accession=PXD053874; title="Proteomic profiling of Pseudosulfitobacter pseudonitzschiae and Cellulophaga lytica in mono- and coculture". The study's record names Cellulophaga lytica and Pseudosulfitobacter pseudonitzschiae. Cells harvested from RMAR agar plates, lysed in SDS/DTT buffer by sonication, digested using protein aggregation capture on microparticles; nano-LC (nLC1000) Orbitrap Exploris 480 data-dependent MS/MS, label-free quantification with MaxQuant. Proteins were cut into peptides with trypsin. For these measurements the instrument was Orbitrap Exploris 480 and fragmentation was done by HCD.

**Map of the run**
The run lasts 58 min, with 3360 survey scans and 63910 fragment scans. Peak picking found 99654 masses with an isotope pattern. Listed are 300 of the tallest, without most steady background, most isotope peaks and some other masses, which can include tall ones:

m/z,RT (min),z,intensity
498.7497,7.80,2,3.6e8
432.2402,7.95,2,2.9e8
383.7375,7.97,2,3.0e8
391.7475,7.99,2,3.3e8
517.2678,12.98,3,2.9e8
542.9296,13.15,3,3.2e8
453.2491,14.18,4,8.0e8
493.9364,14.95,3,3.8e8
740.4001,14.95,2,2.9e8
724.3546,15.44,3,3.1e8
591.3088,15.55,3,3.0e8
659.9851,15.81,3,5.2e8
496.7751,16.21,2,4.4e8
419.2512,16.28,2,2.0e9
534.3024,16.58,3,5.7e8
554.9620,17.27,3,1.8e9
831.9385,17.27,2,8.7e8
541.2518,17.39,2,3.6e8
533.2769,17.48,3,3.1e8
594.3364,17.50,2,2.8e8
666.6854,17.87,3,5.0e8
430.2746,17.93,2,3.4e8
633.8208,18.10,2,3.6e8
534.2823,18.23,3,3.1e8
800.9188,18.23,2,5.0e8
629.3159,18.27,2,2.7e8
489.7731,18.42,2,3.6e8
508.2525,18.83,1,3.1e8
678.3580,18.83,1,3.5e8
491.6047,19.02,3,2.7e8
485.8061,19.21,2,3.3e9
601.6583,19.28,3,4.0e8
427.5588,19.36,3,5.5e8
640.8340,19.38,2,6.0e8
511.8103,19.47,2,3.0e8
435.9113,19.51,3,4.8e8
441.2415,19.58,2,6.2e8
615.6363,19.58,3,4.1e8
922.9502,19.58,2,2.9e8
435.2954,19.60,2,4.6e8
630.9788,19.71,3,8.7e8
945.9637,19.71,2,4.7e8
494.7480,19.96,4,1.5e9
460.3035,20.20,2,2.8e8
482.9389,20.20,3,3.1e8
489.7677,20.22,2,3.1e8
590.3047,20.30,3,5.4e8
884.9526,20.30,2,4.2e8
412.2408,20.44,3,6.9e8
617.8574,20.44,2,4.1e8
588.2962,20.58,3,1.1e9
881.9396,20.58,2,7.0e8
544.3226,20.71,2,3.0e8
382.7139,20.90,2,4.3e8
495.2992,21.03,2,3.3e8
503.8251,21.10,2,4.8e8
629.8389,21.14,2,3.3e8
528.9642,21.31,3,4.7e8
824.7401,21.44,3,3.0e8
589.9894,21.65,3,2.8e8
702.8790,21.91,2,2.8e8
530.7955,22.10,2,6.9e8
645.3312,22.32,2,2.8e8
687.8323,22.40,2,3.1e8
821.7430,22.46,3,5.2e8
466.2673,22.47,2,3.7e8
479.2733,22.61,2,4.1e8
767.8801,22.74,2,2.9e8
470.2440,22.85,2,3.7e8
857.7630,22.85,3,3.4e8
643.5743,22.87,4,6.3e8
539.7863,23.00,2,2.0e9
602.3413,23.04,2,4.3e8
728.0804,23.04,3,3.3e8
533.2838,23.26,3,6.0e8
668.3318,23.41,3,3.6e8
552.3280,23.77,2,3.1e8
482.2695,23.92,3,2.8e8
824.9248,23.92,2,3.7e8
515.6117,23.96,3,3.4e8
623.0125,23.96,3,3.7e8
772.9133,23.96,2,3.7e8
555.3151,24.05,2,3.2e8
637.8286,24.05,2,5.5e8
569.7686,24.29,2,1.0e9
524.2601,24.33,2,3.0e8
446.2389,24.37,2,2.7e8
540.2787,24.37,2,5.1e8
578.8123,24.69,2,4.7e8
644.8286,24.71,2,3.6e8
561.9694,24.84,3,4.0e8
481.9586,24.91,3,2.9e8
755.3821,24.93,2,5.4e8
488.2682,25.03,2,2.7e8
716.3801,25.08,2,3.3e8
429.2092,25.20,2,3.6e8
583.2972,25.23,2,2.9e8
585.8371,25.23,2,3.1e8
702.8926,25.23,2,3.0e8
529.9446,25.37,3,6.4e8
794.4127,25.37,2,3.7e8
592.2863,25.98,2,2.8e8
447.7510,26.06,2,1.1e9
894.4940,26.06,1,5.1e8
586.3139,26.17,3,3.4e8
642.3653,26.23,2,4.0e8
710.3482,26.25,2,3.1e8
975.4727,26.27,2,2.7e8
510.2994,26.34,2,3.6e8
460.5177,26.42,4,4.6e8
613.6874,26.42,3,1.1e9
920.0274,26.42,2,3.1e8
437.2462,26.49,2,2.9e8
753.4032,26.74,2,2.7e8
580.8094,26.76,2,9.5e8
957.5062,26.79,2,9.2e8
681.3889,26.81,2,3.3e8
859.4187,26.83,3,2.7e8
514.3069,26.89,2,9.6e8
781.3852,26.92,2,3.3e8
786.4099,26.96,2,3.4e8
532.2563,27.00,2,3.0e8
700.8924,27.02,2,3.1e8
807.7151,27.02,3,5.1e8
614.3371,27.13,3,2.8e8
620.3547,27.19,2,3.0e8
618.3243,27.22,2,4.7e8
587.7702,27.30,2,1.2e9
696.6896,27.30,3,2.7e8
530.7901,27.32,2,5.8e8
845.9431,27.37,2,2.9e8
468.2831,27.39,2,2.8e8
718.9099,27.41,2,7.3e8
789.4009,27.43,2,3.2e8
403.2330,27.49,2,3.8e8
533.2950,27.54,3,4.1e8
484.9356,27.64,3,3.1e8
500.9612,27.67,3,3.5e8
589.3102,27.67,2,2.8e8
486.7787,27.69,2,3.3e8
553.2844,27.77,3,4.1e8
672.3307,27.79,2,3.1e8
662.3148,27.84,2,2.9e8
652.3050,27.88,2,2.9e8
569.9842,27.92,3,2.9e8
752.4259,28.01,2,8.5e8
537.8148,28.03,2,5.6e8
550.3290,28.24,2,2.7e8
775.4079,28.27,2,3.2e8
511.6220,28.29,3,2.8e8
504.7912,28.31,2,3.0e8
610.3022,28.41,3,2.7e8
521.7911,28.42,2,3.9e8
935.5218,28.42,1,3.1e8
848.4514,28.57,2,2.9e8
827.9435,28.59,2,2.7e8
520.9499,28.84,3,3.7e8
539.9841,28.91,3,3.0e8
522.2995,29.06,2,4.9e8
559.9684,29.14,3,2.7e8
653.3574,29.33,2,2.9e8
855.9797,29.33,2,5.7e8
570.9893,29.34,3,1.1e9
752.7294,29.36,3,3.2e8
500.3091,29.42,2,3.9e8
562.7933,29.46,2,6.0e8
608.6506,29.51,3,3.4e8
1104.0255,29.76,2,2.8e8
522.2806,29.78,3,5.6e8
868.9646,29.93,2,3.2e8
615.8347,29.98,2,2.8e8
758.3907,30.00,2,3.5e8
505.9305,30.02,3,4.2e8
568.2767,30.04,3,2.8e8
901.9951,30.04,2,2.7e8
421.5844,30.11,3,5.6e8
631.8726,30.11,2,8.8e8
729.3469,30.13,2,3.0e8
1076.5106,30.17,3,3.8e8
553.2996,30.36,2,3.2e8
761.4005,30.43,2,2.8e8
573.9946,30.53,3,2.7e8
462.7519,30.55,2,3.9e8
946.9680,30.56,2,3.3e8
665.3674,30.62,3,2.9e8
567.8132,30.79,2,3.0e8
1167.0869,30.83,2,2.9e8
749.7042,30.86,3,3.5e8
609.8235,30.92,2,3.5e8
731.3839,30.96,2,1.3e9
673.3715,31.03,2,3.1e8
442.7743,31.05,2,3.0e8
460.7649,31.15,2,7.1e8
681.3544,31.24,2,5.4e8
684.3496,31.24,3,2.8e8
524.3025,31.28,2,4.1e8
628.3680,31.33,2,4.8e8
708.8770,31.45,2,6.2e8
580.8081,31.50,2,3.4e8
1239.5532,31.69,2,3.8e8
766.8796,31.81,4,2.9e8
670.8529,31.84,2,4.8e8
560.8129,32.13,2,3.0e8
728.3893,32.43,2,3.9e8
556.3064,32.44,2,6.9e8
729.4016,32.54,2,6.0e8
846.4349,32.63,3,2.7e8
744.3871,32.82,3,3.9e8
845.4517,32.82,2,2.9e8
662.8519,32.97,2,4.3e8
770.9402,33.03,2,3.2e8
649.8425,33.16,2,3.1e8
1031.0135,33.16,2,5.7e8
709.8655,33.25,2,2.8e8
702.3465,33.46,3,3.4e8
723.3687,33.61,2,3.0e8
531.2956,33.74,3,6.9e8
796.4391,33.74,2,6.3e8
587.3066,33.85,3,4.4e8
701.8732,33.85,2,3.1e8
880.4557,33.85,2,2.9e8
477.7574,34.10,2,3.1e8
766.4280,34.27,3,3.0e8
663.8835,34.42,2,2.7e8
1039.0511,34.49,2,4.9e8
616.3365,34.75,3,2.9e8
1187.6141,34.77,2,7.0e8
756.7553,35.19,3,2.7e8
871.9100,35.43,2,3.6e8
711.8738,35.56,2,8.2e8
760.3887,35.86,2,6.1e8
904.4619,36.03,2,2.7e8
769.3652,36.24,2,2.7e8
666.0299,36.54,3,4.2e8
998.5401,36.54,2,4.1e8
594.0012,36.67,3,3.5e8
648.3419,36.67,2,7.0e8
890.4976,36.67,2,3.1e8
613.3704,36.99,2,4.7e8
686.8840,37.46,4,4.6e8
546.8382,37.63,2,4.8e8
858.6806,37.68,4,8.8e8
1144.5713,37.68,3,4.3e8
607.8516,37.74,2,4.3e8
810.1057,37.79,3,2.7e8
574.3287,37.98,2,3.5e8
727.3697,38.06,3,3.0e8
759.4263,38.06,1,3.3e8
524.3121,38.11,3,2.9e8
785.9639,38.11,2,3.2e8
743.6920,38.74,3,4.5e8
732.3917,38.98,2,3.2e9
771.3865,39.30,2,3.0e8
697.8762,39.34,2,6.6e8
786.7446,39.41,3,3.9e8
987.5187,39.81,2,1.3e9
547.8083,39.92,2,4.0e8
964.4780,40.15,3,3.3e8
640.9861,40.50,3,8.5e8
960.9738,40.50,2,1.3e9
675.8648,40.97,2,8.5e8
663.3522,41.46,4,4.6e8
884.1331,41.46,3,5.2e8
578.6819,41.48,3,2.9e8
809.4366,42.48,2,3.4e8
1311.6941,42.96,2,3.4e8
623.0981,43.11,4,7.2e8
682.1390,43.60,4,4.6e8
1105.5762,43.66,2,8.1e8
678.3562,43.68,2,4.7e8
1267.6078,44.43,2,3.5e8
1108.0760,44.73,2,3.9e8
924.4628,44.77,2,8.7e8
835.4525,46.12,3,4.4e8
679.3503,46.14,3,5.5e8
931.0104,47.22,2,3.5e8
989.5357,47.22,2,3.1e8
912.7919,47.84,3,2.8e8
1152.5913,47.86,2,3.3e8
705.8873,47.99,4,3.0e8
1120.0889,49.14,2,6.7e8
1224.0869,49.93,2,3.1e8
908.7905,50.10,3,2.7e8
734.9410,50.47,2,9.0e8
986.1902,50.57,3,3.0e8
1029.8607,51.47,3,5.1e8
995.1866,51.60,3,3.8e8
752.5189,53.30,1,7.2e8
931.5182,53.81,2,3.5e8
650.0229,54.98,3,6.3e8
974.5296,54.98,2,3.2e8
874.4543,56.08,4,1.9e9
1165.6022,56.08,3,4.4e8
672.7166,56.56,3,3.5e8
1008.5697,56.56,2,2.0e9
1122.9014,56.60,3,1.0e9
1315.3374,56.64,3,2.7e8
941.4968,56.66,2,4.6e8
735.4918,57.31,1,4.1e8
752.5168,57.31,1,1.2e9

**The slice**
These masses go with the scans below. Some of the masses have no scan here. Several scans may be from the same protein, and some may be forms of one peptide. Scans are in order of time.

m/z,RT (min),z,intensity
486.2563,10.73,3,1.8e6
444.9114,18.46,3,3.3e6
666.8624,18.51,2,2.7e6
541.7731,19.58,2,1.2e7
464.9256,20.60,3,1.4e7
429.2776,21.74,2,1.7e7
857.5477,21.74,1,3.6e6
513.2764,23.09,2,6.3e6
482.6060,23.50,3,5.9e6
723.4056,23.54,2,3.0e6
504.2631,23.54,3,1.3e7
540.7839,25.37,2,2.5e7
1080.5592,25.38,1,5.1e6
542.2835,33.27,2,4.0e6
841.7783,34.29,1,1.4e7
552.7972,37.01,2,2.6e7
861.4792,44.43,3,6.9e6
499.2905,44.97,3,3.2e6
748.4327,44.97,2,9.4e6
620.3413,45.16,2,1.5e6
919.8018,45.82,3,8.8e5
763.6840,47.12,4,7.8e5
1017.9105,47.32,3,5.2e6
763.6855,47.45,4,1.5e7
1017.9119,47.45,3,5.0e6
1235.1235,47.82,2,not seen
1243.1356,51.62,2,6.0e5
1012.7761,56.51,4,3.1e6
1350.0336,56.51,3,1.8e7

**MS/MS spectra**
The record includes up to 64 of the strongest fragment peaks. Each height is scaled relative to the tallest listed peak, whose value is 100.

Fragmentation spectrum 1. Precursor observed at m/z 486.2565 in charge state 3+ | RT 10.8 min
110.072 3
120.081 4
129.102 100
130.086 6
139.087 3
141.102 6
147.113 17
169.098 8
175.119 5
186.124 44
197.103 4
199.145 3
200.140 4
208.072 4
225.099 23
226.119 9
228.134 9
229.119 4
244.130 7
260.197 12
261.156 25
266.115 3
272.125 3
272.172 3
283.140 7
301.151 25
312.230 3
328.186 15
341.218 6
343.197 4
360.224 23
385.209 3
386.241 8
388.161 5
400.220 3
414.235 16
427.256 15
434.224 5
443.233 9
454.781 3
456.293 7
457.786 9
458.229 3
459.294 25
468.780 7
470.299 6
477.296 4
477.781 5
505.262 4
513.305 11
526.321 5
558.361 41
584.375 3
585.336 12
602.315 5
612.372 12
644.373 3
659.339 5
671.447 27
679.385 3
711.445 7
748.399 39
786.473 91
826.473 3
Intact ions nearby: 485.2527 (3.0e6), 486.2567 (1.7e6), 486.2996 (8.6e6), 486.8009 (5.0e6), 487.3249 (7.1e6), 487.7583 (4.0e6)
Annotation: y1 +K = 147.113 | y4 +TGE = 434.224 | y5 +A = 505.262 | y6 +P = 602.315 | y7 +G = 659.339 | y1-H2O = 129.102 | y1-NH3 = 130.086 | y5-H2O²⁺ = 244.130 | imm. H = 110.072 | imm. F = 120.081
Proposed sequence: KIHTGFNGPATGEK
ID confidence: 90%
Protein: Redoxin domain protein (Celly_2670, F0RAC4)
Apparently also in the isolation window: GKDIVVVNK, charge 2, m/z 486.30; its peaks: b2 = 186.124 | y2 = 261.156 | b3 = 301.151 | y3 = 360.224 | b4 = 414.235 | y4 = 459.294 | b5 = 513.305 | y5 = 558.361 | b6 = 612.372 | y6 = 671.447 | b7 = 711.445 | y7 = 786.473

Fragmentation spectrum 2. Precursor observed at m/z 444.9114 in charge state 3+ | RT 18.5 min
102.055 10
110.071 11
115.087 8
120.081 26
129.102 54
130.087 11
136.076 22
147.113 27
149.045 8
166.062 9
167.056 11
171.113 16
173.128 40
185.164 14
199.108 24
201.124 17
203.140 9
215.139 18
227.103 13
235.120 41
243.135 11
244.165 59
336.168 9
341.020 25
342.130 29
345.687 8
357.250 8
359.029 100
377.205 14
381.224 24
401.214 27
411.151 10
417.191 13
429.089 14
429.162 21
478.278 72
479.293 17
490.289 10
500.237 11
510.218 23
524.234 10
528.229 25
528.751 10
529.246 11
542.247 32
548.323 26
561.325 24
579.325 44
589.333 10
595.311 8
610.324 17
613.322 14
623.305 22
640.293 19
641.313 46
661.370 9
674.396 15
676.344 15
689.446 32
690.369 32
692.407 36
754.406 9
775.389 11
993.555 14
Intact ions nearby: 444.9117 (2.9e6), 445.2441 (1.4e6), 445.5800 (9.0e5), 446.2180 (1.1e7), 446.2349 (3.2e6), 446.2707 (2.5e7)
Annotation: y1 +K = 147.113 | y2 +P = 244.165 | y3 +H = 381.224 | y4 +P = 478.278 | y5 +T = 579.325 | y6 +L = 692.407 | y11²⁺ = 610.324 | b5 = 542.247 | b6 +V = 641.313 | b7 +L = 754.406 | y1-H2O = 129.102 | y1-NH3 = 130.087 | y6-H2O = 674.396 | b5-H2O = 524.234 | b6-H2O = 623.305 | a6 = 613.322 | internal TPH = 336.168 | internal PED = 342.130 | internal PEDS = 429.162 | internal PEDSV = 528.229 | imm. E = 102.055 | imm. H = 110.071
Proposed sequence: IPEDSVLTPHPK
ID confidence: 99%
Protein: Bifunctional NAD(P)H-hydrate repair enzyme (nnrE, F0RHG2)

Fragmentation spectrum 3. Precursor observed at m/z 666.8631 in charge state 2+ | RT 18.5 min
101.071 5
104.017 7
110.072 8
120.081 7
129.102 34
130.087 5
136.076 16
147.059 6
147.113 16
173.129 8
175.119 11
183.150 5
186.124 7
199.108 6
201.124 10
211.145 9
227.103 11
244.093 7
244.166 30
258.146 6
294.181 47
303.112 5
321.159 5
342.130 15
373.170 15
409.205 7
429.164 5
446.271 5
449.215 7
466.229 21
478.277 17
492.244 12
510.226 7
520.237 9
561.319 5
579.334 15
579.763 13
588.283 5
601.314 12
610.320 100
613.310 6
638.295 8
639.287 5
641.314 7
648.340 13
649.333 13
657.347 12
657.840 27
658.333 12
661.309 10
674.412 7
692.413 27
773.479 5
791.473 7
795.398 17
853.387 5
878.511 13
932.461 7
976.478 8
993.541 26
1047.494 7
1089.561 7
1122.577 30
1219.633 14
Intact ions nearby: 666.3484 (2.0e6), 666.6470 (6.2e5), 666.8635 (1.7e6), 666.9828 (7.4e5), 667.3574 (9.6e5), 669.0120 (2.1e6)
Same neutral mass as scan 2, in a different charge state and at about the same time. Shared peaks include that scan's b6, y1, y2, y4, y6 and y11²⁺.
Annotation: y1 +K = 147.113 | y2 +P = 244.166 | y4 +PH = 478.277 | y6 +LT = 692.413 | y7 +V = 791.473 | y8 +S = 878.511 | y9 +D = 993.541 | y10 +E = 1122.577 | y11 +P = 1219.633 | y11²⁺ = 610.320 | b2 +IP = 211.145 | b6 = 641.314 | b10 = 1089.561 | y1-H2O = 129.102 | y1-NH3 = 130.087 | y5-H2O = 561.319 | y11-H2O²⁺ = 601.314 | a2 = 183.150 | internal TP = 199.108 | internal PE = 227.103 | internal PED = 342.130 | internal PEDS = 429.164 | imm. H = 110.072
Proposed sequence: IPEDSVLTPHPK
ID confidence: 99%
Protein: Bifunctional NAD(P)H-hydrate repair enzyme (nnrE, F0RHG2)

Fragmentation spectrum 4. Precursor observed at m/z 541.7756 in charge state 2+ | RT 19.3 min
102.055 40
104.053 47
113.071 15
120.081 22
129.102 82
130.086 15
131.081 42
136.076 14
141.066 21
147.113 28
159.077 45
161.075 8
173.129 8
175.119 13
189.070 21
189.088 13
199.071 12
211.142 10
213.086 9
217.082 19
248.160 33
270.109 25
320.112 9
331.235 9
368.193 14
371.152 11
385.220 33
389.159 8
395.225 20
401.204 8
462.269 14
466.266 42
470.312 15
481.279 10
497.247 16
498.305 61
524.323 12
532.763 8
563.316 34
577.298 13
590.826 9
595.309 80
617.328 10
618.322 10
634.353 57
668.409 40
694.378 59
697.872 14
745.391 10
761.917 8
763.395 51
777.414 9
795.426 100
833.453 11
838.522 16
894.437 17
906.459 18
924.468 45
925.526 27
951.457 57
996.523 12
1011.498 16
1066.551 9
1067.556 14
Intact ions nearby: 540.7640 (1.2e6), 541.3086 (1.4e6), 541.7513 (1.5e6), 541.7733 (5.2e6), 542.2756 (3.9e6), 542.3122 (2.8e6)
Annotation: y1 +K = 147.113 | y2 +T = 248.160 | y3 +F = 395.225 | y4 +A = 466.266 | y5 +E = 595.309 | y6 +V = 694.378 | y7 +T = 795.426 | y8 +E = 924.468 | y9 +S = 1011.498 | b2 +AS = 159.077 | y1-H2O = 129.102 | y1-NH3 = 130.086 | y5-H2O = 577.298 | y7-H2O = 777.414 | y8-H2O = 906.459 | y9-H2O²⁺ = 497.247 | b2-H2O = 141.066 | b3-H2O = 270.109 | a2 = 131.081 | prec-H2O²⁺ = 532.763 | internal SE-CO = 189.088 | internal SE-H2O = 199.071 | internal SE = 217.082 | internal TVEA = 401.204 | imm. E = 102.055 | imm. F = 120.081
Proposed sequence: ASETVEAFTK
ID confidence: 99%
Protein: Bifunctional NAD(P)H-hydrate repair enzyme (nnrE, F0RHG2)
Apparently also in the isolation window: MGMEATSLSR, charge 2, m/z 541.75; its peaks: y1 = 175.119 | b2 = 189.070 | b3 = 320.112 | y4 = 462.269 | y5 = 563.316 | y6 = 634.353 | y7 = 763.395 | y8 = 894.437 | y9 = 951.457

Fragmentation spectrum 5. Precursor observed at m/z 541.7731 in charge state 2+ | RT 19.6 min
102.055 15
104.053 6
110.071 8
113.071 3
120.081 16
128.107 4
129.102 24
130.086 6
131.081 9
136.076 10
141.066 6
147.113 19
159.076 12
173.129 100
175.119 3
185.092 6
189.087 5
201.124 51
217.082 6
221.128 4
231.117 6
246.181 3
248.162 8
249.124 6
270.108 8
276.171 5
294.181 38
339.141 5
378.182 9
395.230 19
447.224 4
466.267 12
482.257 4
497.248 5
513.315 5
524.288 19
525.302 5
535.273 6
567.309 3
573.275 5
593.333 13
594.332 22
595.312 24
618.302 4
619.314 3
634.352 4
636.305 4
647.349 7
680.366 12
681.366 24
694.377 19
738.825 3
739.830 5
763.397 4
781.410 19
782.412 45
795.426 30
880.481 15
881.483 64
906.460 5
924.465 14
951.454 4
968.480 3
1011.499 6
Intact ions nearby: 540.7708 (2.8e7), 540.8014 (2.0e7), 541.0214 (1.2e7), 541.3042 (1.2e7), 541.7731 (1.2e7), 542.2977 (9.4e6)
The same precursor as scan 4 and at about the same time. Recurring here: that scan's y2, y3, y4, y5, y6, y7, y8 and y9.
Annotation: y1 +K = 147.113 | y2 +T = 248.162 | y3 +F = 395.230 | y4 +A = 466.267 | y5 +E = 595.312 | y6 +V = 694.377 | y7 +T = 795.426 | y8 +E = 924.465 | y9 +S = 1011.499 | b2 +AS = 159.076 | y1-H2O = 129.102 | y1-NH3 = 130.086 | y8-H2O = 906.460 | y9-H2O²⁺ = 497.248 | b2-H2O = 141.066 | b3-H2O = 270.108 | a2 = 131.081 | internal VEAF = 447.224 | imm. E = 102.055 | imm. F = 120.081
Proposed sequence: ASETVEAFTK
ID confidence: 99%
Protein: Bifunctional NAD(P)H-hydrate repair enzyme (nnrE, F0RHG2)
Apparently also in the isolation window: SIVTSPSYVK, charge 2, m/z 540.80; its peaks: b2 = 201.124 | y2 = 246.181 | y5 = 593.333 | y6 = 680.366 | y7 = 781.410 | y8 = 880.481

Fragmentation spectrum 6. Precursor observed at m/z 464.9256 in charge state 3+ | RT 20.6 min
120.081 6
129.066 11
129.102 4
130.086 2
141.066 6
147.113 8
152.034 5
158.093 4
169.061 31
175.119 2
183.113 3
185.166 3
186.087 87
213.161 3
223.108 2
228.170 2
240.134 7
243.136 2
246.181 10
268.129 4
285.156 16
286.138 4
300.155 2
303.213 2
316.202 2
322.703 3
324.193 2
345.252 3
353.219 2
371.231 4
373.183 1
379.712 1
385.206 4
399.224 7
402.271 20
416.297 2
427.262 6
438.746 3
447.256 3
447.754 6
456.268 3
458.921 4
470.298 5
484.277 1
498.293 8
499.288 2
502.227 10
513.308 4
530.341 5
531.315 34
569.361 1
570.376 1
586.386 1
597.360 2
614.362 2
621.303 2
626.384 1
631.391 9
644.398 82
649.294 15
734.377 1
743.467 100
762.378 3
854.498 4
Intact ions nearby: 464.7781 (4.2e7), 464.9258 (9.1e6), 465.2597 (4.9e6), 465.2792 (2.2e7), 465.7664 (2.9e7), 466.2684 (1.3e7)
Annotation: y1 +R = 175.119 | y2 +K = 303.213 | y3 +L = 416.297 | y4 +N = 530.341 | y5 +T = 631.391 | y5²⁺ = 316.202 | b3 +RTD = 373.183 | b4 +E = 502.227 | b5 +F = 649.294 | b6 +L = 762.378 | y1-NH3 = 158.093 | y5-NH3 = 614.362 | a5 = 621.303 | prec-H2O³⁺ = 458.921 | imm. F = 120.081
Proposed sequence: RTDEFLTNLKR
ID confidence: 90%
Protein: Bifunctional NAD(P)H-hydrate repair enzyme (nnrE, F0RHG2)
Apparently also in the isolation window: GQVLEGVVK, charge 2, m/z 464.78; its peaks: y1 = 147.113 | b2 = 186.087 | y2 = 246.181 | b3 = 285.156 | y3 = 345.252 | y4 = 402.271 | y5 = 531.315 | y6 = 644.398 | y7 = 743.467

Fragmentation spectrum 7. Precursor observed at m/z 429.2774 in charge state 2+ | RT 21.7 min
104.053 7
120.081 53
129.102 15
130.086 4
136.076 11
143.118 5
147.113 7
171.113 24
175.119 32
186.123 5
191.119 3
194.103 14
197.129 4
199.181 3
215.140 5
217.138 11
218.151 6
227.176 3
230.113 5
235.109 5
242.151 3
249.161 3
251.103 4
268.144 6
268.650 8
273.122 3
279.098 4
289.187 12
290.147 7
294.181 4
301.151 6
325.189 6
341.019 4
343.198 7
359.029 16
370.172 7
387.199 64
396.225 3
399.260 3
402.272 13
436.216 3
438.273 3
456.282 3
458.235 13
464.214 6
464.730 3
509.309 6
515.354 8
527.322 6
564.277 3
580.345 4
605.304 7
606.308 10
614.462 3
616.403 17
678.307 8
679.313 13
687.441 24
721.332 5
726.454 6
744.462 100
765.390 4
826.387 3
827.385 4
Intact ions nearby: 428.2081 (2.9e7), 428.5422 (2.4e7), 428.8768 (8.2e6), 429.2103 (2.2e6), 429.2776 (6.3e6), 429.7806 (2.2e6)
Annotation: y1 +K = 147.113 | y2 +A = 218.151 | y3 +A = 289.187 | y4 +L = 402.272 | y5 +I = 515.354 | y6 +T = 616.403 | y7 +A = 687.441 | y8 +G = 744.462 | b2 +IG = 171.113 | b3 +A = 242.151 | b4 +T = 343.198 | b5 +I = 456.282 | y1-H2O = 129.102 | y1-NH3 = 130.086 | y8-H2O = 726.454 | b4-H2O = 325.189 | b5-H2O = 438.273 | a2 = 143.118 | internal GAT = 230.113 | internal ATIL = 399.260
Proposed sequence: IGATILAAK
ID confidence: 99%
Protein: Bifunctional NAD(P)H-hydrate repair enzyme (nnrE, F0RHG2)
Apparently also in the isolation window: GKDYVDFAPDR, charge 3, m/z 428.21; its peaks: y1 = 175.119 | b2 = 186.123 | y2 = 290.147 | b3 = 301.151 | y3 = 387.199 | y4 = 458.235 | b4 = 464.214 | y5 = 605.304 | b6 = 678.307

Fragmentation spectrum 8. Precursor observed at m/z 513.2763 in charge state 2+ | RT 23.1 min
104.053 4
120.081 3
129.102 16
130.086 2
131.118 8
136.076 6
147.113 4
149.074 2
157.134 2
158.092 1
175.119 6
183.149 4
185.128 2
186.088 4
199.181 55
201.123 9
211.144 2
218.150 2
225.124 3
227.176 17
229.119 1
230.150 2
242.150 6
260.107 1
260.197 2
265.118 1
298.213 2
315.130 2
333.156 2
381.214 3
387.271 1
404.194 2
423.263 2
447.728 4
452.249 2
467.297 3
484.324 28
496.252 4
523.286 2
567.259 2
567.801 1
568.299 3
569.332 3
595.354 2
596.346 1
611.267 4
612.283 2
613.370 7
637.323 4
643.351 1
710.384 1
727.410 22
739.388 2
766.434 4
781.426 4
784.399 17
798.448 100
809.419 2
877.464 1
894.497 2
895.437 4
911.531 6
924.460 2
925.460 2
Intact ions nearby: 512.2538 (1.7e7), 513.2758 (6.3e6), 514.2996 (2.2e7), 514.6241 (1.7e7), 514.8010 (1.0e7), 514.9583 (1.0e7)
Annotation: y1 +K = 147.113 | y2 +A = 218.150 | y3 +Y = 381.214 | y4 +A = 452.249 | y5 +A = 523.286 | y6 +N = 637.323 | y7 +F = 784.399 | b2 +LQ = 242.150 | y1-H2O = 129.102 | y1-NH3 = 130.086 | y2-NH3 = 201.123 | y8-NH3 = 895.437 | b2-NH3 = 225.124 | imm. F = 120.081 | imm. Y = 136.076
Proposed sequence: LQFNAAYAK
ID confidence: 99%
Protein: GLPGLI family protein (Celly_1746, F0RBE8)
Apparently also in the isolation window: LIANEPLVR, charge 2, m/z 512.82; its peaks: y1 = 175.119 | b2 = 227.176 | b3 = 298.213 | y3 = 387.271 | y4 = 484.324 | y5 = 613.370 | y6 = 727.410 | y7 = 798.448 | y8 = 911.531

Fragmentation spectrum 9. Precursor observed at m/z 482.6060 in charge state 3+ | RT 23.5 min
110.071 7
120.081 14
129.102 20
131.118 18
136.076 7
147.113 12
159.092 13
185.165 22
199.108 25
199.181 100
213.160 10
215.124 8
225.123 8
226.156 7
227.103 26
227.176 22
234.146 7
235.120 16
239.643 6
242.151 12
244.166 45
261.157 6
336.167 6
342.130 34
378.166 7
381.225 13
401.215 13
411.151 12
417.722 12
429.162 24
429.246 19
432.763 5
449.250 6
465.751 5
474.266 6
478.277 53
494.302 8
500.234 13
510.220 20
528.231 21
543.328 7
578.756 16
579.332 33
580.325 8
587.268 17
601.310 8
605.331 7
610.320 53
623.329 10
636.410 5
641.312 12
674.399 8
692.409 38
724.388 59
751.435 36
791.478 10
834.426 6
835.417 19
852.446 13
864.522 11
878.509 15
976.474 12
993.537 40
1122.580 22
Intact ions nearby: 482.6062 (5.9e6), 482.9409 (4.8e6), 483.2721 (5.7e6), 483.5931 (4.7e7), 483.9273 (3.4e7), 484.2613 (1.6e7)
Compared with scan 2, the neutral mass is about 113.08 Da heavier. The peaks in common include that scan's y1, y2, y3, y4, y6 and y11²⁺.
Annotation: y1 +K = 147.113 | y2 +P = 244.166 | y3 +H = 381.225 | y4 +P = 478.277 | y4²⁺ = 239.643 | y6 +LT = 692.409 | y7 +V = 791.478 | y8 +S = 878.509 | y9 +D = 993.537 | y10 +E = 1122.580 | y11²⁺ +P = 610.320 | b2 +LI = 227.176 | y1-H2O = 129.102 | y2-H2O = 226.156 | y6-H2O = 674.399 | y11-H2O²⁺ = 601.310 | a2 = 199.181 | internal VL-CO = 185.165 | internal TP = 199.108 | internal VL = 213.160 | internal PE = 227.103 | internal PH = 235.120 | internal TPH = 336.167 | internal PED = 342.130 | internal PEDS = 429.162 | internal LTPH = 449.250 | internal PEDSV = 528.231 | internal PEDSVL = 641.312 | imm. H = 110.071
Proposed sequence: LIPEDSVLTPHPK
ID confidence: 99%
Protein: Bifunctional NAD(P)H-hydrate repair enzyme (nnrE, F0RHG2)

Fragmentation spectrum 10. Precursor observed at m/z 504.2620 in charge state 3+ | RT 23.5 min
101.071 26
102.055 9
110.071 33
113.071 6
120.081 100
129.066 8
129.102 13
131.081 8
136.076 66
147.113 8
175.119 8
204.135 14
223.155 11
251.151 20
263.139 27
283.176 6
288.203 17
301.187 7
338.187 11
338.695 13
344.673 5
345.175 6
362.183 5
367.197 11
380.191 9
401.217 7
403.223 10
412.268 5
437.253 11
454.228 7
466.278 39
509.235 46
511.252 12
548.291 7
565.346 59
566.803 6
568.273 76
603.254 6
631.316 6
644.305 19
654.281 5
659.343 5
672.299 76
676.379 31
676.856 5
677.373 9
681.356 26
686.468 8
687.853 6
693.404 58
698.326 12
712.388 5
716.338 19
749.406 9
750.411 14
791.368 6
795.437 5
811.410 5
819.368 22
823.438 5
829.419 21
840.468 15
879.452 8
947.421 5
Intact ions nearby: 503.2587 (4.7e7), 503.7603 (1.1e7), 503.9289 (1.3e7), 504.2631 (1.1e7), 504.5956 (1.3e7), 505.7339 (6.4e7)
Annotation: y1 +K = 147.113 | y2 +G = 204.135 | y3 +Y = 367.197 | y4 +S = 454.228 | y5 +G = 511.252 | y6 +G = 568.273 | y7 +I = 681.356 | b6 = 603.254 | b7 +L = 716.338 | b8 +I = 829.419 | y1-H2O = 129.102 | b7-H2O = 698.326 | b8-H2O = 811.410 | a2 = 131.081 | imm. H = 110.071 | imm. Y = 136.076
Proposed sequence: GTYGHSLIIGGSYGK at M+1
ID confidence: 99%
Protein: Bifunctional NAD(P)H-hydrate repair enzyme (nnrE, F0RHG2)

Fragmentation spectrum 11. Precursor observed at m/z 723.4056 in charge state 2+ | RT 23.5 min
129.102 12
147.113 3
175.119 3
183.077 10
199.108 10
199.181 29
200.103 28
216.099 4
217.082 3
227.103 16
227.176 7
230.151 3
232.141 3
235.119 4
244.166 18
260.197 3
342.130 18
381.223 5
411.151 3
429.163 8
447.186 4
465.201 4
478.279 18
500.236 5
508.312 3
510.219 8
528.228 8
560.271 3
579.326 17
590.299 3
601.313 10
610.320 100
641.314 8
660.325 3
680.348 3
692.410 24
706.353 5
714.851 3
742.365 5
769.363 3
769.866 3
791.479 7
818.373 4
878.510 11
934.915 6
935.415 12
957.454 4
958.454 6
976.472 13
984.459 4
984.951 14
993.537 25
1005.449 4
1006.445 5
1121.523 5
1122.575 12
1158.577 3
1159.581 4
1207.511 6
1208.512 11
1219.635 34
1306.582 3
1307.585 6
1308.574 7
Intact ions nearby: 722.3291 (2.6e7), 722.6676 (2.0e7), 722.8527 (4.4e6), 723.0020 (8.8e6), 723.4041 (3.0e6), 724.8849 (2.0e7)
Same neutral mass as scan 9, in a different charge state and at about the same time. Shared peaks include that scan's y3, y4, y6, y7, y8, y9, y10 and y11²⁺.
Annotation: y1 +K = 147.113 | y2 +P = 244.166 | y3 +H = 381.223 | y4 +P = 478.279 | y5 +T = 579.326 | y6 +L = 692.410 | y7 +V = 791.479 | y8 +S = 878.510 | y9 +D = 993.537 | y10 +E = 1122.575 | y11 +P = 1219.635 | y11²⁺ = 610.320 | b2 +LI = 227.176 | y1-H2O = 129.102 | y11-H2O²⁺ = 601.313 | a2 = 199.181 | internal TP = 199.108 | internal PE = 227.103 | internal PH = 235.119 | internal PED = 342.130 | internal PEDS = 429.163 | internal PEDSV = 528.228 | internal PEDSVL = 641.314
Proposed sequence: LIPEDSVLTPHPK
ID confidence: 99%
Protein: Bifunctional NAD(P)H-hydrate repair enzyme (nnrE, F0RHG2)

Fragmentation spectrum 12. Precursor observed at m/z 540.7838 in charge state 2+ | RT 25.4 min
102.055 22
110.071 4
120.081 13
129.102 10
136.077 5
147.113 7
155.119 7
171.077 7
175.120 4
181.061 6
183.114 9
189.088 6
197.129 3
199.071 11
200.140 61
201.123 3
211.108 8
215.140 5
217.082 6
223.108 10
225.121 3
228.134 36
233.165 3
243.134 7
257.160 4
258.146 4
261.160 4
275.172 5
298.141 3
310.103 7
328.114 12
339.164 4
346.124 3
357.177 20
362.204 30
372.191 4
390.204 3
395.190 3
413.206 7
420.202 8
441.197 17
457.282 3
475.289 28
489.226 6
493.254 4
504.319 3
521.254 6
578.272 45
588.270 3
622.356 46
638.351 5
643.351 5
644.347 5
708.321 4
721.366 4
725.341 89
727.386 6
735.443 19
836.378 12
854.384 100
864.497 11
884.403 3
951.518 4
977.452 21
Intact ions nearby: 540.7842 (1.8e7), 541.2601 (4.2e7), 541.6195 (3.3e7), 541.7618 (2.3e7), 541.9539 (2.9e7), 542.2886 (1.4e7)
Annotation: y1 +K = 147.113 | y4 +TNL = 475.289 | y6 +FL = 735.443 | y7 +E = 864.497 | b2 +TD = 217.082 | b3 +E = 346.124 | y1-H2O = 129.102 | y4-H2O = 457.282 | b2-H2O = 199.071 | b3-H2O = 328.114 | b5-H2O = 588.270 | a2 = 189.088 | imm. E = 102.055 | imm. F = 120.081
Proposed sequence: TDEFLTNLK
ID confidence: 85%
Protein: Bifunctional NAD(P)H-hydrate repair enzyme (nnrE, F0RHG2)
Apparently also in the isolation window: NLEFGTGGMR, charge 2, m/z 541.26; its peaks: y1 = 175.120 | b2 = 228.134 | b3 = 357.177 | y4 = 420.202 | y5 = 521.254 | y6 = 578.272 | y7 = 725.341 | y8 = 854.384

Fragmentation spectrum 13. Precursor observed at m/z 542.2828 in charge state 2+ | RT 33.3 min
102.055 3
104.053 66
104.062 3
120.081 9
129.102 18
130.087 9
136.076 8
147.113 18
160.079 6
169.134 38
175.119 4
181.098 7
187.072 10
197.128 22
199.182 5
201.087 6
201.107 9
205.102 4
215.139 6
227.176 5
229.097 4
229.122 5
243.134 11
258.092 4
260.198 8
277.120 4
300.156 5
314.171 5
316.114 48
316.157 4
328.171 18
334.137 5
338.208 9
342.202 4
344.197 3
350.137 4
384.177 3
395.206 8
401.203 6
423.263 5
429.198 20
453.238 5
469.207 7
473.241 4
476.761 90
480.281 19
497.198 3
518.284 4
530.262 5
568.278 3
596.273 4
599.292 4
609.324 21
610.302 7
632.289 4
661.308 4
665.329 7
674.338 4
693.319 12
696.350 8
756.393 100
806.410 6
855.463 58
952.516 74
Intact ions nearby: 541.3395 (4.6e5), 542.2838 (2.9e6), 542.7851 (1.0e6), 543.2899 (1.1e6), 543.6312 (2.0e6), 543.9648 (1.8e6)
Annotation: y1 +K = 147.113 | y2 +L = 260.198 | y3 +Y = 423.263 | y4 +G = 480.281 | y5 +E = 609.324 | y6 +F = 756.393 | y7 +V = 855.463 | y8 +P = 952.516 | y8²⁺ = 476.761 | b2 +MP = 229.097 | b3 +V = 328.171 | b6 +FEG = 661.308 | y1-H2O = 129.102 | y1-NH3 = 130.087 | a2 = 201.107 | internal PV-CO = 169.134 | internal EG = 187.072 | internal PV = 197.128 | internal FE = 277.120 | internal PVF = 344.197 | internal EGY = 350.137 | internal PVFE = 473.241 | internal PVFEG = 530.262 | imm. E = 102.055 | imm. M = 104.053 | imm. F = 120.081 | imm. Y = 136.076
Proposed sequence: MPVFEGYLK
ID confidence: 99%
Protein: Redoxin domain protein (Celly_2670, F0RAC4)

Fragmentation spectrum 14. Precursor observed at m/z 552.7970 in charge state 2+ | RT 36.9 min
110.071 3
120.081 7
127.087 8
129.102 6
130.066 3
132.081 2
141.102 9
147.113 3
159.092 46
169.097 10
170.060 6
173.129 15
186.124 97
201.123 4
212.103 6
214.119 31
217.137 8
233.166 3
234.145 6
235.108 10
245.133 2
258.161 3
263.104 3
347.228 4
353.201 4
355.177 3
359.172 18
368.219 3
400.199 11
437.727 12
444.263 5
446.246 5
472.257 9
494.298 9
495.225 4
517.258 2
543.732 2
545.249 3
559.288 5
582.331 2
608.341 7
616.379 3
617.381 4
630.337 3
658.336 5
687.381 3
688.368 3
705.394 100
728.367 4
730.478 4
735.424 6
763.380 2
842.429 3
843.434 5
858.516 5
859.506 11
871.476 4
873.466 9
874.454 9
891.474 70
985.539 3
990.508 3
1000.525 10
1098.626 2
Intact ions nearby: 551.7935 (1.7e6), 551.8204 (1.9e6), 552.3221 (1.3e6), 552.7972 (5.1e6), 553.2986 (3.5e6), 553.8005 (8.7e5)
Annotation: y1 +K = 147.113 | y2 +S = 234.145 | y3 +L = 347.228 | y4 +F = 494.298 | y5 +N = 608.341 | y6 +P = 705.394 | y6²⁺ = 353.201 | y7 +W = 891.474 | b2 +NV = 214.119 | b3 +W = 400.199 | y1-H2O = 129.102 | y6-H2O = 687.381 | y6-NH3 = 688.368 | y7-H2O = 873.466 | y7-NH3 = 874.454 | y7-NH3²⁺ = 437.727 | a2 = 186.124 | internal LS-CO = 173.129 | internal LS = 201.123 | internal PN = 212.103 | internal PNF = 359.172 | internal PNFL = 472.257 | internal WPNF = 545.249 | internal PNFLS = 559.288 | imm. F = 120.081 | imm. W = 159.092
Proposed sequence: NVWPNFLSK
ID confidence: 99%
Protein: Bifunctional NAD(P)H-hydrate repair enzyme (nnrE, F0RHG2)

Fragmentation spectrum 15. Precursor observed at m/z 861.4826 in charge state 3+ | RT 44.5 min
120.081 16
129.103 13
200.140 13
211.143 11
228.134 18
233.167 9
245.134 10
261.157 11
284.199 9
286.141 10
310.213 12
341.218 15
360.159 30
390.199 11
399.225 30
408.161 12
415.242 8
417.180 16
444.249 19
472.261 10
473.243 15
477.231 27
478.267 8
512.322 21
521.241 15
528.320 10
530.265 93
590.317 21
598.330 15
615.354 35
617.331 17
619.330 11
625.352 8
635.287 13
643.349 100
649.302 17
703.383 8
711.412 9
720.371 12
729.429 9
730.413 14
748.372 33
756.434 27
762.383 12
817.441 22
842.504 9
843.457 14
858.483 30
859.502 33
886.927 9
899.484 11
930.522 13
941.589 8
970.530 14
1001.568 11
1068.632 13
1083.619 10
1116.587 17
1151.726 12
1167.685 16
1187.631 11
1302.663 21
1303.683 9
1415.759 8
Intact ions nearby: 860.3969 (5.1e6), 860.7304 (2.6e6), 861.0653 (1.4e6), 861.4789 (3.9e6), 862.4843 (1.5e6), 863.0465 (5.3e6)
Annotation: y3 +ENK = 390.199 | y4 +S = 477.231 | y5 +I = 590.317 | y7 +NI = 817.441 | y8 +L = 930.522 | y9 +A = 1001.568 | y10 +D = 1116.587 | y11 +A = 1187.631 | y12 +D = 1302.663 | y13 +I = 1415.759 | b2 +FL = 261.157 | b7 = 858.483 | b8²⁺ +P = 478.267 | b9 +L = 1068.632 | b10 +V = 1167.685 | y1-H2O = 129.103 | a2 = 233.167 | internal PLV = 310.213 | internal LNI = 341.218 | internal VIDA = 399.225 | imm. F = 120.081
Proposed sequence: FLQNNKIPLVIDADALNIISENK
ID confidence: 99%
Protein: Bifunctional NAD(P)H-hydrate repair enzyme (nnrE, F0RHG2)

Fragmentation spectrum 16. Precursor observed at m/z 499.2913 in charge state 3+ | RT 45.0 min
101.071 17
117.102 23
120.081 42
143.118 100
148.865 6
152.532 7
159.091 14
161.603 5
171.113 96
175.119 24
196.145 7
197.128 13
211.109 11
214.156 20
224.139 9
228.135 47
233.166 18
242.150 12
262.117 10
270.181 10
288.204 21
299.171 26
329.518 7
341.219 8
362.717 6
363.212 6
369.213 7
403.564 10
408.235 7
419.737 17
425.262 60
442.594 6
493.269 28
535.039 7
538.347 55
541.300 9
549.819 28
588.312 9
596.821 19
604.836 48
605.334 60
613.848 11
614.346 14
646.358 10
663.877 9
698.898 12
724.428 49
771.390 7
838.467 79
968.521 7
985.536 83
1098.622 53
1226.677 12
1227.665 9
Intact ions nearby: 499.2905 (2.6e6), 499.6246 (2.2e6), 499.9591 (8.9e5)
Annotation: y1 +R = 175.119 | y2 +L = 288.204 | y3 +H = 425.262 | y4 +L = 538.347 | y5 +W = 724.428 | y5²⁺ = 362.717 | y6 +N = 838.467 | y6²⁺ = 419.737 | y7 +F = 985.536 | y7²⁺ = 493.269 | y8 +L = 1098.622 | y8²⁺ = 549.819 | y9 +Q = 1226.677 | y9²⁺ = 613.848 | y11²⁺ +AV = 698.898 | b2 +VA = 171.113 | b3 +V = 270.181 | b10²⁺ = 604.836 | y3-NH3 = 408.235 | y7-NH3 = 968.521 | y8-NH3²⁺ = 541.300 | y9-NH3²⁺ = 605.334 | a2 = 143.118 | internal QL-CO = 214.156 | internal VQ = 228.135 | internal QL = 242.150 | internal FN = 262.117 | internal AVQ = 299.171 | internal VQL = 341.219 | imm. Q = 101.071 | imm. F = 120.081 | imm. W = 159.091 | y9²⁺ M+1 = 614.346
Proposed sequence: VAVQLFNWLHLR
ID confidence: 99%
Protein: Bifunctional NAD(P)H-hydrate repair enzyme (nnrE, F0RHG2)

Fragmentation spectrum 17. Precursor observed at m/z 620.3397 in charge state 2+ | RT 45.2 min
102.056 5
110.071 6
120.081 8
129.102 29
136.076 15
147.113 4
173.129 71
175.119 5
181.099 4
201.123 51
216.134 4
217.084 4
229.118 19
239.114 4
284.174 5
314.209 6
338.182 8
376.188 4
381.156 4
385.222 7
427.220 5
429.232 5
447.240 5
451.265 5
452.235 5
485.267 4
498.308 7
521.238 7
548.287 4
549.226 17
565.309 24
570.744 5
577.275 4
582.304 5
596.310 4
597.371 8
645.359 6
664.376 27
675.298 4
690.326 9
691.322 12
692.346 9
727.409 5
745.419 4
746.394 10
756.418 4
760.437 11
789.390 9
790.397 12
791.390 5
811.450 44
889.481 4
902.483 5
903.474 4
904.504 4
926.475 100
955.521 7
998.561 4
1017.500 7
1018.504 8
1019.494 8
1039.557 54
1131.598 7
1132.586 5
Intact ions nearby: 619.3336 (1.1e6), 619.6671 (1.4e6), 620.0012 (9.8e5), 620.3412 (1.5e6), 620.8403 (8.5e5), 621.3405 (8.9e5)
Annotation: y1 +R = 175.119 | y2 +Y = 338.182 | y3 +L = 451.265 | y4 +N = 565.309 | y5 +V = 664.376 | y6 +F = 811.450 | y7 +D = 926.475 | y8 +I = 1039.557 | b2 +SL = 201.123 | b3 +I = 314.209 | b4 +D = 429.232 | y4-NH3 = 548.287 | a2 = 173.129 | internal ID = 229.118 | internal IDF = 376.188 | imm. F = 120.081 | imm. Y = 136.076
Proposed sequence: SLIDFVNLYR
ID confidence: 99%
Protein: DUF547 domain-containing protein (Celly_0814, F0RCG9)

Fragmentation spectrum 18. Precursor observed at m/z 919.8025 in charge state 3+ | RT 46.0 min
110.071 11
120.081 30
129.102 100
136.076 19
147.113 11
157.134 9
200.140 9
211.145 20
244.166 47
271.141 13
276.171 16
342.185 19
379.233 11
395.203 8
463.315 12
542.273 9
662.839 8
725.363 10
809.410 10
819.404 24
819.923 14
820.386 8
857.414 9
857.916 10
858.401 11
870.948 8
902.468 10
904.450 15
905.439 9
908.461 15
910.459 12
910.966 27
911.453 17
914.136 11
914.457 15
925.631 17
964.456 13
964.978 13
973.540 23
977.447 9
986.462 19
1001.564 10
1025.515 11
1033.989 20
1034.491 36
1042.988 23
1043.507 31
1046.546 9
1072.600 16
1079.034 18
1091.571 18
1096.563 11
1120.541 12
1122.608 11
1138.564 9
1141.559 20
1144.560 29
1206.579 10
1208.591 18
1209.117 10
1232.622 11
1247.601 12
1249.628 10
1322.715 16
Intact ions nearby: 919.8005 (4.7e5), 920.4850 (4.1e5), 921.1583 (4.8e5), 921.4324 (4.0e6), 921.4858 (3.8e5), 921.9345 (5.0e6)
Annotation: none made
Proposed sequence: no peptide assigned

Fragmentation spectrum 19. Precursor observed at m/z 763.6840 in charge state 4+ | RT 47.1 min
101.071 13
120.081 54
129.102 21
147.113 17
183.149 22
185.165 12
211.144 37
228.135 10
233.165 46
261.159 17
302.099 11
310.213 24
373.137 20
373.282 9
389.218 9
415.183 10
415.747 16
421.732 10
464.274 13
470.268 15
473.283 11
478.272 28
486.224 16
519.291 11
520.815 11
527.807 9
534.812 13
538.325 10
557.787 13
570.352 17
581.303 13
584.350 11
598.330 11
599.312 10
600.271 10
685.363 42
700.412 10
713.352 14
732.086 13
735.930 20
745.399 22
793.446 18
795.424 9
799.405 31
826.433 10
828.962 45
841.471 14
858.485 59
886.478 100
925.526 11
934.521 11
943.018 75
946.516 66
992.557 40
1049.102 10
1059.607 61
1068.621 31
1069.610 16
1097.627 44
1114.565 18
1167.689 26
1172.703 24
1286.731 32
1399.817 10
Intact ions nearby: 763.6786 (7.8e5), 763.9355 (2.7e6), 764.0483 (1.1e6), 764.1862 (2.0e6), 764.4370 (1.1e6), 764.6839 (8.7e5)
Relative to scan 15, this peptide measures about 469.28 Da heavier. Shared peaks include scan 15's b2, b7, b8²⁺, b9 and b10. Shifted by that mass: that scan's y4 to 946.516 (y8 here), y5 to 1059.607 (y9 here), y7 to 1286.731 (y11 here), y8 to 1399.817 (y12 here).
Annotation: y1 +K = 147.113 | y3 +LL = 373.282 | y8 = 946.516 | y9 +I = 1059.607 | y11 +NI = 1286.731 | y12 +L = 1399.817 | y12²⁺ = 700.412 | y13²⁺ +A = 735.930 | y14²⁺ +D = 793.446 | y15²⁺ +A = 828.962 | y16²⁺ +D = 886.478 | y17²⁺ +I = 943.018 | y18²⁺ +V = 992.557 | y19²⁺ +L = 1049.102 | y20²⁺ +P = 1097.627 | y20³⁺ = 732.086 | b2 +FL = 261.159 | b3 +Q = 389.218 | b6 +NNK = 745.399 | b7 +I = 858.485 | b8²⁺ +P = 478.272 | b9 +L = 1068.621 | b9²⁺ = 534.812 | b10 +V = 1167.689 | b10²⁺ = 584.350 | y1-H2O = 129.102 | y7-NH3²⁺ = 421.732 | b5-NH3 = 600.271 | a2 = 233.165 | internal IP-CO = 183.149 | internal IP = 211.144 | internal LN = 228.135 | internal DAD = 302.099 | internal PLV = 310.213 | internal DADA = 373.137 | internal IDAD = 415.183 | internal PLVID = 538.325 | imm. Q = 101.071 | imm. F = 120.081
Proposed sequence: FLQNNKIPLVIDADALNIISENKDLLK
ID confidence: 99%
Protein: Bifunctional NAD(P)H-hydrate repair enzyme (nnrE, F0RHG2)

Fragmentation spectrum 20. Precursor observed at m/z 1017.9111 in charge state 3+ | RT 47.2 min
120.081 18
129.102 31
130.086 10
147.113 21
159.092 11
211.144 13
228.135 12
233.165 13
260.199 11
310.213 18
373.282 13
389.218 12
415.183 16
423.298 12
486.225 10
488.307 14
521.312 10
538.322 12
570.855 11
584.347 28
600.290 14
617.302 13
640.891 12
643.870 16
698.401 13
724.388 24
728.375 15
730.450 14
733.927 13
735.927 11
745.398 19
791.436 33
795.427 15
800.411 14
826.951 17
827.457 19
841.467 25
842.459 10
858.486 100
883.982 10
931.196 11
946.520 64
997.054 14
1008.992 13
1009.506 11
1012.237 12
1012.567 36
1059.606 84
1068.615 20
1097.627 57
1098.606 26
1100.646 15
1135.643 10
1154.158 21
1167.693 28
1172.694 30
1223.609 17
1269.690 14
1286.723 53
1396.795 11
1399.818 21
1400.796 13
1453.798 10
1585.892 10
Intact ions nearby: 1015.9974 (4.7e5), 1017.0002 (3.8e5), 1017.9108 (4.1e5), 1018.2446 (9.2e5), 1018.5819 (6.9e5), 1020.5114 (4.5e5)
The same neutral mass as scan 19, at another charge and at about the same time. The peaks in common include scan 19's y1, y3, y8, y9, y11, y12, y13²⁺ and y20²⁺.
Annotation: y1 +K = 147.113 | y2 +L = 260.199 | y3 +L = 373.282 | y4 +D = 488.307 | y6 +NK = 730.450 | y8 +SE = 946.520 | y9 +I = 1059.606 | y10 +I = 1172.694 | y11 +N = 1286.723 | y11²⁺ = 643.870 | y12 +L = 1399.818 | y13²⁺ +A = 735.927 | y14 +D = 1585.892 | y20²⁺ = 1097.627 | y21²⁺ +I = 1154.158 | y25³⁺ = 931.196 | b3 +FLQ = 389.218 | b5 +NN = 617.302 | b6 +K = 745.398 | b7 +I = 858.486 | b9 +PL = 1068.615 | b10 +V = 1167.693 | b10²⁺ = 584.347 | b11²⁺ +I = 640.891 | b12²⁺ +D = 698.401 | b13²⁺ +A = 733.927 | b14²⁺ +D = 791.436 | b15²⁺ +A = 826.951 | b18²⁺ +LNI = 997.054 | y1-H2O = 129.102 | y1-NH3 = 130.086 | y7-NH3 = 842.459 | y11-NH3 = 1269.690 | y13-NH3 = 1453.798 | b4-NH3 = 486.225 | b5-NH3 = 600.290 | b6-NH3 = 728.375 | b7-NH3 = 841.467 | a2 = 233.165 | prec-NH3³⁺ = 1012.237 | internal IP = 211.144 | internal LN = 228.135 | internal PLV = 310.213 | internal IDAD = 415.183 | internal IPLV = 423.298 | internal PLVID = 538.322 | imm. F = 120.081 | b15²⁺ M+1 = 827.457 | prec-NH3³⁺ M+1 = 1012.567
Proposed sequence: FLQNNKIPLVIDADALNIISENKDLLK
ID confidence: 99%
Protein: Bifunctional NAD(P)H-hydrate repair enzyme (nnrE, F0RHG2)

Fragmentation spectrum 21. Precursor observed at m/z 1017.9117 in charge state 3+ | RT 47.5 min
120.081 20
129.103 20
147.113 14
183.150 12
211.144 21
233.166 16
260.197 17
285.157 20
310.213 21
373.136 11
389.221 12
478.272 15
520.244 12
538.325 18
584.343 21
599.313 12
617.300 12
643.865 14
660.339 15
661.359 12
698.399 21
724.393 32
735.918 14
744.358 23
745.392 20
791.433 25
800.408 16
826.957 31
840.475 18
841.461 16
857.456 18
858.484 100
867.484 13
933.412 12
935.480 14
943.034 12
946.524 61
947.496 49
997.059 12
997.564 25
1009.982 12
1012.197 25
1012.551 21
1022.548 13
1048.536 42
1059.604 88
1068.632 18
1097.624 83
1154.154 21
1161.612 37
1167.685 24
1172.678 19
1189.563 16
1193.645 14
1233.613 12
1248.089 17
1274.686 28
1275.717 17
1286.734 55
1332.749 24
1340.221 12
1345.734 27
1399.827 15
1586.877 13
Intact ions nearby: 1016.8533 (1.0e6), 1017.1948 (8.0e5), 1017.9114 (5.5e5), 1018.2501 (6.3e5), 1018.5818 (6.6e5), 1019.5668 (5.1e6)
The same precursor as scan 20 and at about the same time. The peaks in common include scan 20's y9, y10, y11, y11²⁺, y12, y13²⁺, y20²⁺ and y21²⁺.
Annotation: y1 +K = 147.113 | y2 +L = 260.197 | y8 = 946.524 | y9 +I = 1059.604 | y10 +I = 1172.678 | y11 +N = 1286.734 | y11²⁺ = 643.865 | y12 +L = 1399.827 | y13²⁺ +A = 735.918 | y17²⁺ = 943.034 | y20²⁺ +PLV = 1097.624 | y21²⁺ +I = 1154.154 | b3 +FLQ = 389.221 | b5 +NN = 617.300 | b6 +K = 745.392 | b7 +I = 858.484 | b8²⁺ +P = 478.272 | b9 +L = 1068.632 | b10 +V = 1167.685 | b10²⁺ = 584.343 | b12²⁺ +ID = 698.399 | b14²⁺ +AD = 791.433 | b15²⁺ +A = 826.957 | b18²⁺ +LNI = 997.059 | b24²⁺ = 1340.221 | y1-H2O = 129.103 | b7-H2O = 840.475 | b7-NH3 = 841.461 | a2 = 233.166 | internal IP-CO = 183.150 | internal IP = 211.144 | internal PLV = 310.213 | internal DADA = 373.136 | internal PLVID = 538.325 | imm. F = 120.081 | b18²⁺ M+1 = 997.564
Proposed sequence: FLQNNKIPLVIDADALNIISENKDLLK
ID confidence: 99%
Protein: Bifunctional NAD(P)H-hydrate repair enzyme (nnrE, F0RHG2)

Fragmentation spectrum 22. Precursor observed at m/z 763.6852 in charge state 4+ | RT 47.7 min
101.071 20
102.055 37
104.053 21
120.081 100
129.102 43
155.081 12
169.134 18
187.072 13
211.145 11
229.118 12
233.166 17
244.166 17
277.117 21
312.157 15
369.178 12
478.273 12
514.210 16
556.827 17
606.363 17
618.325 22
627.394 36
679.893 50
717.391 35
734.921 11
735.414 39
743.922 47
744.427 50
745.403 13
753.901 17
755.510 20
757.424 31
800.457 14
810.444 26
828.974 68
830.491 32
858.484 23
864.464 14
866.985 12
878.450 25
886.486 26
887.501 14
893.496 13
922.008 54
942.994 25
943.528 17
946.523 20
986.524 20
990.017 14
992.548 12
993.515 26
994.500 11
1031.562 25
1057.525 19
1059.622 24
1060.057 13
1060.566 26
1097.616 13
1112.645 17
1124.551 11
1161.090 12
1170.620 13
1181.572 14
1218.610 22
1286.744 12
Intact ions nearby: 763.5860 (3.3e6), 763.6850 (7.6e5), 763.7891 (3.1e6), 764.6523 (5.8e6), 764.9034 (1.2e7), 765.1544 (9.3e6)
Same neutral mass as scan 20, in a different charge state and at about the same time. Recurring here: that scan's b6, b7, y8, y9, y11 and y20²⁺.
Annotation: y8 = 946.523 | y9 +I = 1059.622 | y11 +NI = 1286.744 | y15²⁺ = 828.974 | y16²⁺ +D = 886.486 | y18²⁺ +VI = 992.548 | y20²⁺ +PL = 1097.616 | b6 = 745.403 | b7 +I = 858.484 | b8²⁺ +P = 478.273 | y1-H2O = 129.102 | a2 = 233.166 | a7 = 830.491 | imm. Q = 101.071 | imm. E = 102.055 | imm. F = 120.081
Proposed sequence: FLQNNKIPLVIDADALNIISENKDLLK
ID confidence: 90%
Protein: Bifunctional NAD(P)H-hydrate repair enzyme (nnrE, F0RHG2)

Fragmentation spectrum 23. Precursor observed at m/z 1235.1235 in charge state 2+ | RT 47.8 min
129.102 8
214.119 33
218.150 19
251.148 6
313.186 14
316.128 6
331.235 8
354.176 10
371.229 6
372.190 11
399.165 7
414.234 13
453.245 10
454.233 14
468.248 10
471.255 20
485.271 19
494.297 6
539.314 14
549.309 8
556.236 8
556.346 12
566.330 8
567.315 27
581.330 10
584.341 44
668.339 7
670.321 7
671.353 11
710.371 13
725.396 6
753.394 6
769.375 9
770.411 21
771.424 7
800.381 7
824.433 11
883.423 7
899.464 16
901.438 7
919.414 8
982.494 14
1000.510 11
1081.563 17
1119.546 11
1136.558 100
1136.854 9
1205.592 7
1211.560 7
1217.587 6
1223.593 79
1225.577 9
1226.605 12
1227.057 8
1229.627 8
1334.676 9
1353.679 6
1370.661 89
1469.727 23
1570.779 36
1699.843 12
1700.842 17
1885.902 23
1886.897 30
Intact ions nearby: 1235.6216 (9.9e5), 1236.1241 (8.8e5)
Annotation: y2 +AK = 218.150 | y3 +I = 331.235 | y4 +Y = 494.297 | y5 +S = 581.330 | y6 +E = 710.371 | y10 = 1136.558 | y11 +S = 1223.593 | y12 +F = 1370.661 | y13 +V = 1469.727 | y14 +T = 1570.779 | y16 +WE = 1885.902 | b2 +VN = 214.119 | b3 +V = 313.186 | b4 +T = 414.234 | b5 +G = 471.255 | b6 +I = 584.341 | b8 +WE = 899.464 | b9 +T = 1000.510 | y1-H2O = 129.102 | y11-H2O = 1205.592 | b5-H2O = 453.245 | b5-NH3 = 454.233 | b6-H2O = 566.330 | b6-NH3 = 567.315 | b7-NH3 = 753.394 | b9-H2O = 982.494 | b10-H2O = 1081.563 | b11-NH3 = 1229.627 | a6 = 556.346 | prec-NH3²⁺ = 1226.605 | internal WE = 316.128 | internal VTGI = 371.229 | internal NVTG = 372.190 | internal PNTNE = 556.236 | y16 M+1 = 1886.897
Proposed sequence: VNVTGIWETVFSPNTNESYIAK
ID confidence: 99%
Protein: Redoxin domain protein (Celly_2670, F0RAC4)

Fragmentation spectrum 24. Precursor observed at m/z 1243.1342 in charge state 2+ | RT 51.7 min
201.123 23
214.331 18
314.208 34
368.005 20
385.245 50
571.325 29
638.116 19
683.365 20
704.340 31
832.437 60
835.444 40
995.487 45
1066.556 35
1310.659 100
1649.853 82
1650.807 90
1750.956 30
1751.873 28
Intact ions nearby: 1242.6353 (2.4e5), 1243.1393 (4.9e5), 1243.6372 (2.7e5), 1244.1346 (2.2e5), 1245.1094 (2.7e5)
Annotation: y8 = 832.437 | y9 +Y = 995.487 | y12 +PFA = 1310.659 | y15 +PEI = 1649.853 | b2 +SL = 201.123 | b3 +I = 314.208 | b4 +A = 385.245 | b5 +W = 571.325 | b7 +YT = 835.444
Proposed sequence: SLIAWYTPEIPFAYGPNNFVGK at M+1
ID confidence: 90%
Protein: GLPGLI family protein (Celly_1746, F0RBE8)

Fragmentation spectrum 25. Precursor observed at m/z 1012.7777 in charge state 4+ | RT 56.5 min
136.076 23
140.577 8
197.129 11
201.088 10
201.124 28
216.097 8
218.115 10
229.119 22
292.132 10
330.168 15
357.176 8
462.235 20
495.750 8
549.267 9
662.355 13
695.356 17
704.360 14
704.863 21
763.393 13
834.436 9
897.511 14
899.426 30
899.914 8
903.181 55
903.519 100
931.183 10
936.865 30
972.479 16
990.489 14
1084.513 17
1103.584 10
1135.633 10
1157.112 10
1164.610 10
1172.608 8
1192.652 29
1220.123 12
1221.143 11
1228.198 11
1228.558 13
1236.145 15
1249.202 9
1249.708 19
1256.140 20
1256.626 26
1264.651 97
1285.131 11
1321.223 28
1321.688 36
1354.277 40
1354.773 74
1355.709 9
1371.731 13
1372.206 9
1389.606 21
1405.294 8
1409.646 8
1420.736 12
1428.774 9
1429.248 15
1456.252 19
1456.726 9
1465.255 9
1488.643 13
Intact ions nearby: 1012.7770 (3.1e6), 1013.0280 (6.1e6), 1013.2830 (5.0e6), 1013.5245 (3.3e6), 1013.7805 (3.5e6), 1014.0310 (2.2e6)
Annotation: y2 +QA = 218.115 | y9 = 1084.513 | y12 +PEV = 1409.646 | y21²⁺ = 1236.145 | y22²⁺ +G = 1264.651 | y24²⁺ +TI = 1371.731 | b4 = 462.235 | b5 +S = 549.267 | b6 +L = 662.355 | b7 +T = 763.393 | b8 +A = 834.436 | y2-NH3 = 201.088 | y22-NH3²⁺ = 1256.140 | b10-H2O = 990.489 | b11-H2O = 1103.584 | imm. Y = 136.076
Proposed sequence: LGYQSLTASSIANTIGGAFIELFKRPEVPQQQEQQQA
ID confidence: 90%
Protein: Bifunctional NAD(P)H-hydrate repair enzyme (nnrE, F0RHG2)

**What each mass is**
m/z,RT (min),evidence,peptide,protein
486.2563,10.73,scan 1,KIHTGFNGPATGEK,Redoxin domain protein (F0RAC4)
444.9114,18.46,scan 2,IPEDSVLTPHPK,nnrE
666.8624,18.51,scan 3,IPEDSVLTPHPK,nnrE
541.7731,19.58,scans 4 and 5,ASETVEAFTK,nnrE
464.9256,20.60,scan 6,RTDEFLTNLKR,nnrE
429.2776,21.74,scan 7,IGATILAAK,nnrE
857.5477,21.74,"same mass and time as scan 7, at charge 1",IGATILAAK,nnrE
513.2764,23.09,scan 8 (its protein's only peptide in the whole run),LQFNAAYAK,GLPGLI family protein (F0RBE8) (rests on one peptide)
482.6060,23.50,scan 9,LIPEDSVLTPHPK,nnrE
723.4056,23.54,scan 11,LIPEDSVLTPHPK,nnrE
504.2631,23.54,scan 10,GTYGHSLIIGGSYGK at M+1,nnrE
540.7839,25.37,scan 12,TDEFLTNLK,nnrE
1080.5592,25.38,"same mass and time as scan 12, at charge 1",TDEFLTNLK,nnrE
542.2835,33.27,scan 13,MPVFEGYLK,Redoxin domain protein (F0RAC4)
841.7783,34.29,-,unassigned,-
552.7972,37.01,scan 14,NVWPNFLSK,nnrE
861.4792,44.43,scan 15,FLQNNKIPLVIDADALNIISENK,nnrE
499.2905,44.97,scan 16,VAVQLFNWLHLR,nnrE
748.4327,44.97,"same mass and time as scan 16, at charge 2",VAVQLFNWLHLR,nnrE
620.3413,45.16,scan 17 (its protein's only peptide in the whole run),SLIDFVNLYR,DUF547 domain-containing protein (F0RCG9) (rests on one peptide)
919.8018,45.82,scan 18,unassigned,-
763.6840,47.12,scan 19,FLQNNKIPLVIDADALNIISENKDLLK,nnrE
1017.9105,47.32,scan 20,FLQNNKIPLVIDADALNIISENKDLLK,nnrE
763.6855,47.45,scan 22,FLQNNKIPLVIDADALNIISENKDLLK,nnrE
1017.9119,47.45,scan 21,FLQNNKIPLVIDADALNIISENKDLLK,nnrE
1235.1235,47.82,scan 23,VNVTGIWETVFSPNTNESYIAK,Redoxin domain protein (F0RAC4)
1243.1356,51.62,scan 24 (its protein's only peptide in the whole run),SLIAWYTPEIPFAYGPNNFVGK at M+1,GLPGLI family protein (F0RBE8) (rests on one peptide)
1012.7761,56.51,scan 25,LGYQSLTASSIANTIGGAFIELFKRPEVPQQQEQQQA,nnrE
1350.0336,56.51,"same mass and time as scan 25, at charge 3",LGYQSLTASSIANTIGGAFIELFKRPEVPQQQEQQQA,nnrE

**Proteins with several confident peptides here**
- Scans 1, 13 and 23: 3 peptides of Redoxin domain protein (Celly_2670, F0RAC4). These scans cover residues 83-91, 134-155 and 378-391 of its 413 residues.
- Scans 2, 3, 4, 5, 6, 7, 9, 10, 11, 12, 14, 15, 16, 19, 20, 21, 22 and 25: 12 peptides of Bifunctional NAD(P)H-hydrate repair enzyme (nnrE, F0RHG2). These scans cover residues 31-42, 88-98, 103-111, 245-268, 329-378 and 478-514 of its 514 residues.
- Scans 8 and 24: 2 peptides of GLPGLI family protein (Celly_1746, F0RBE8). These scans cover residues 62-70 and 153-174 of its 235 residues.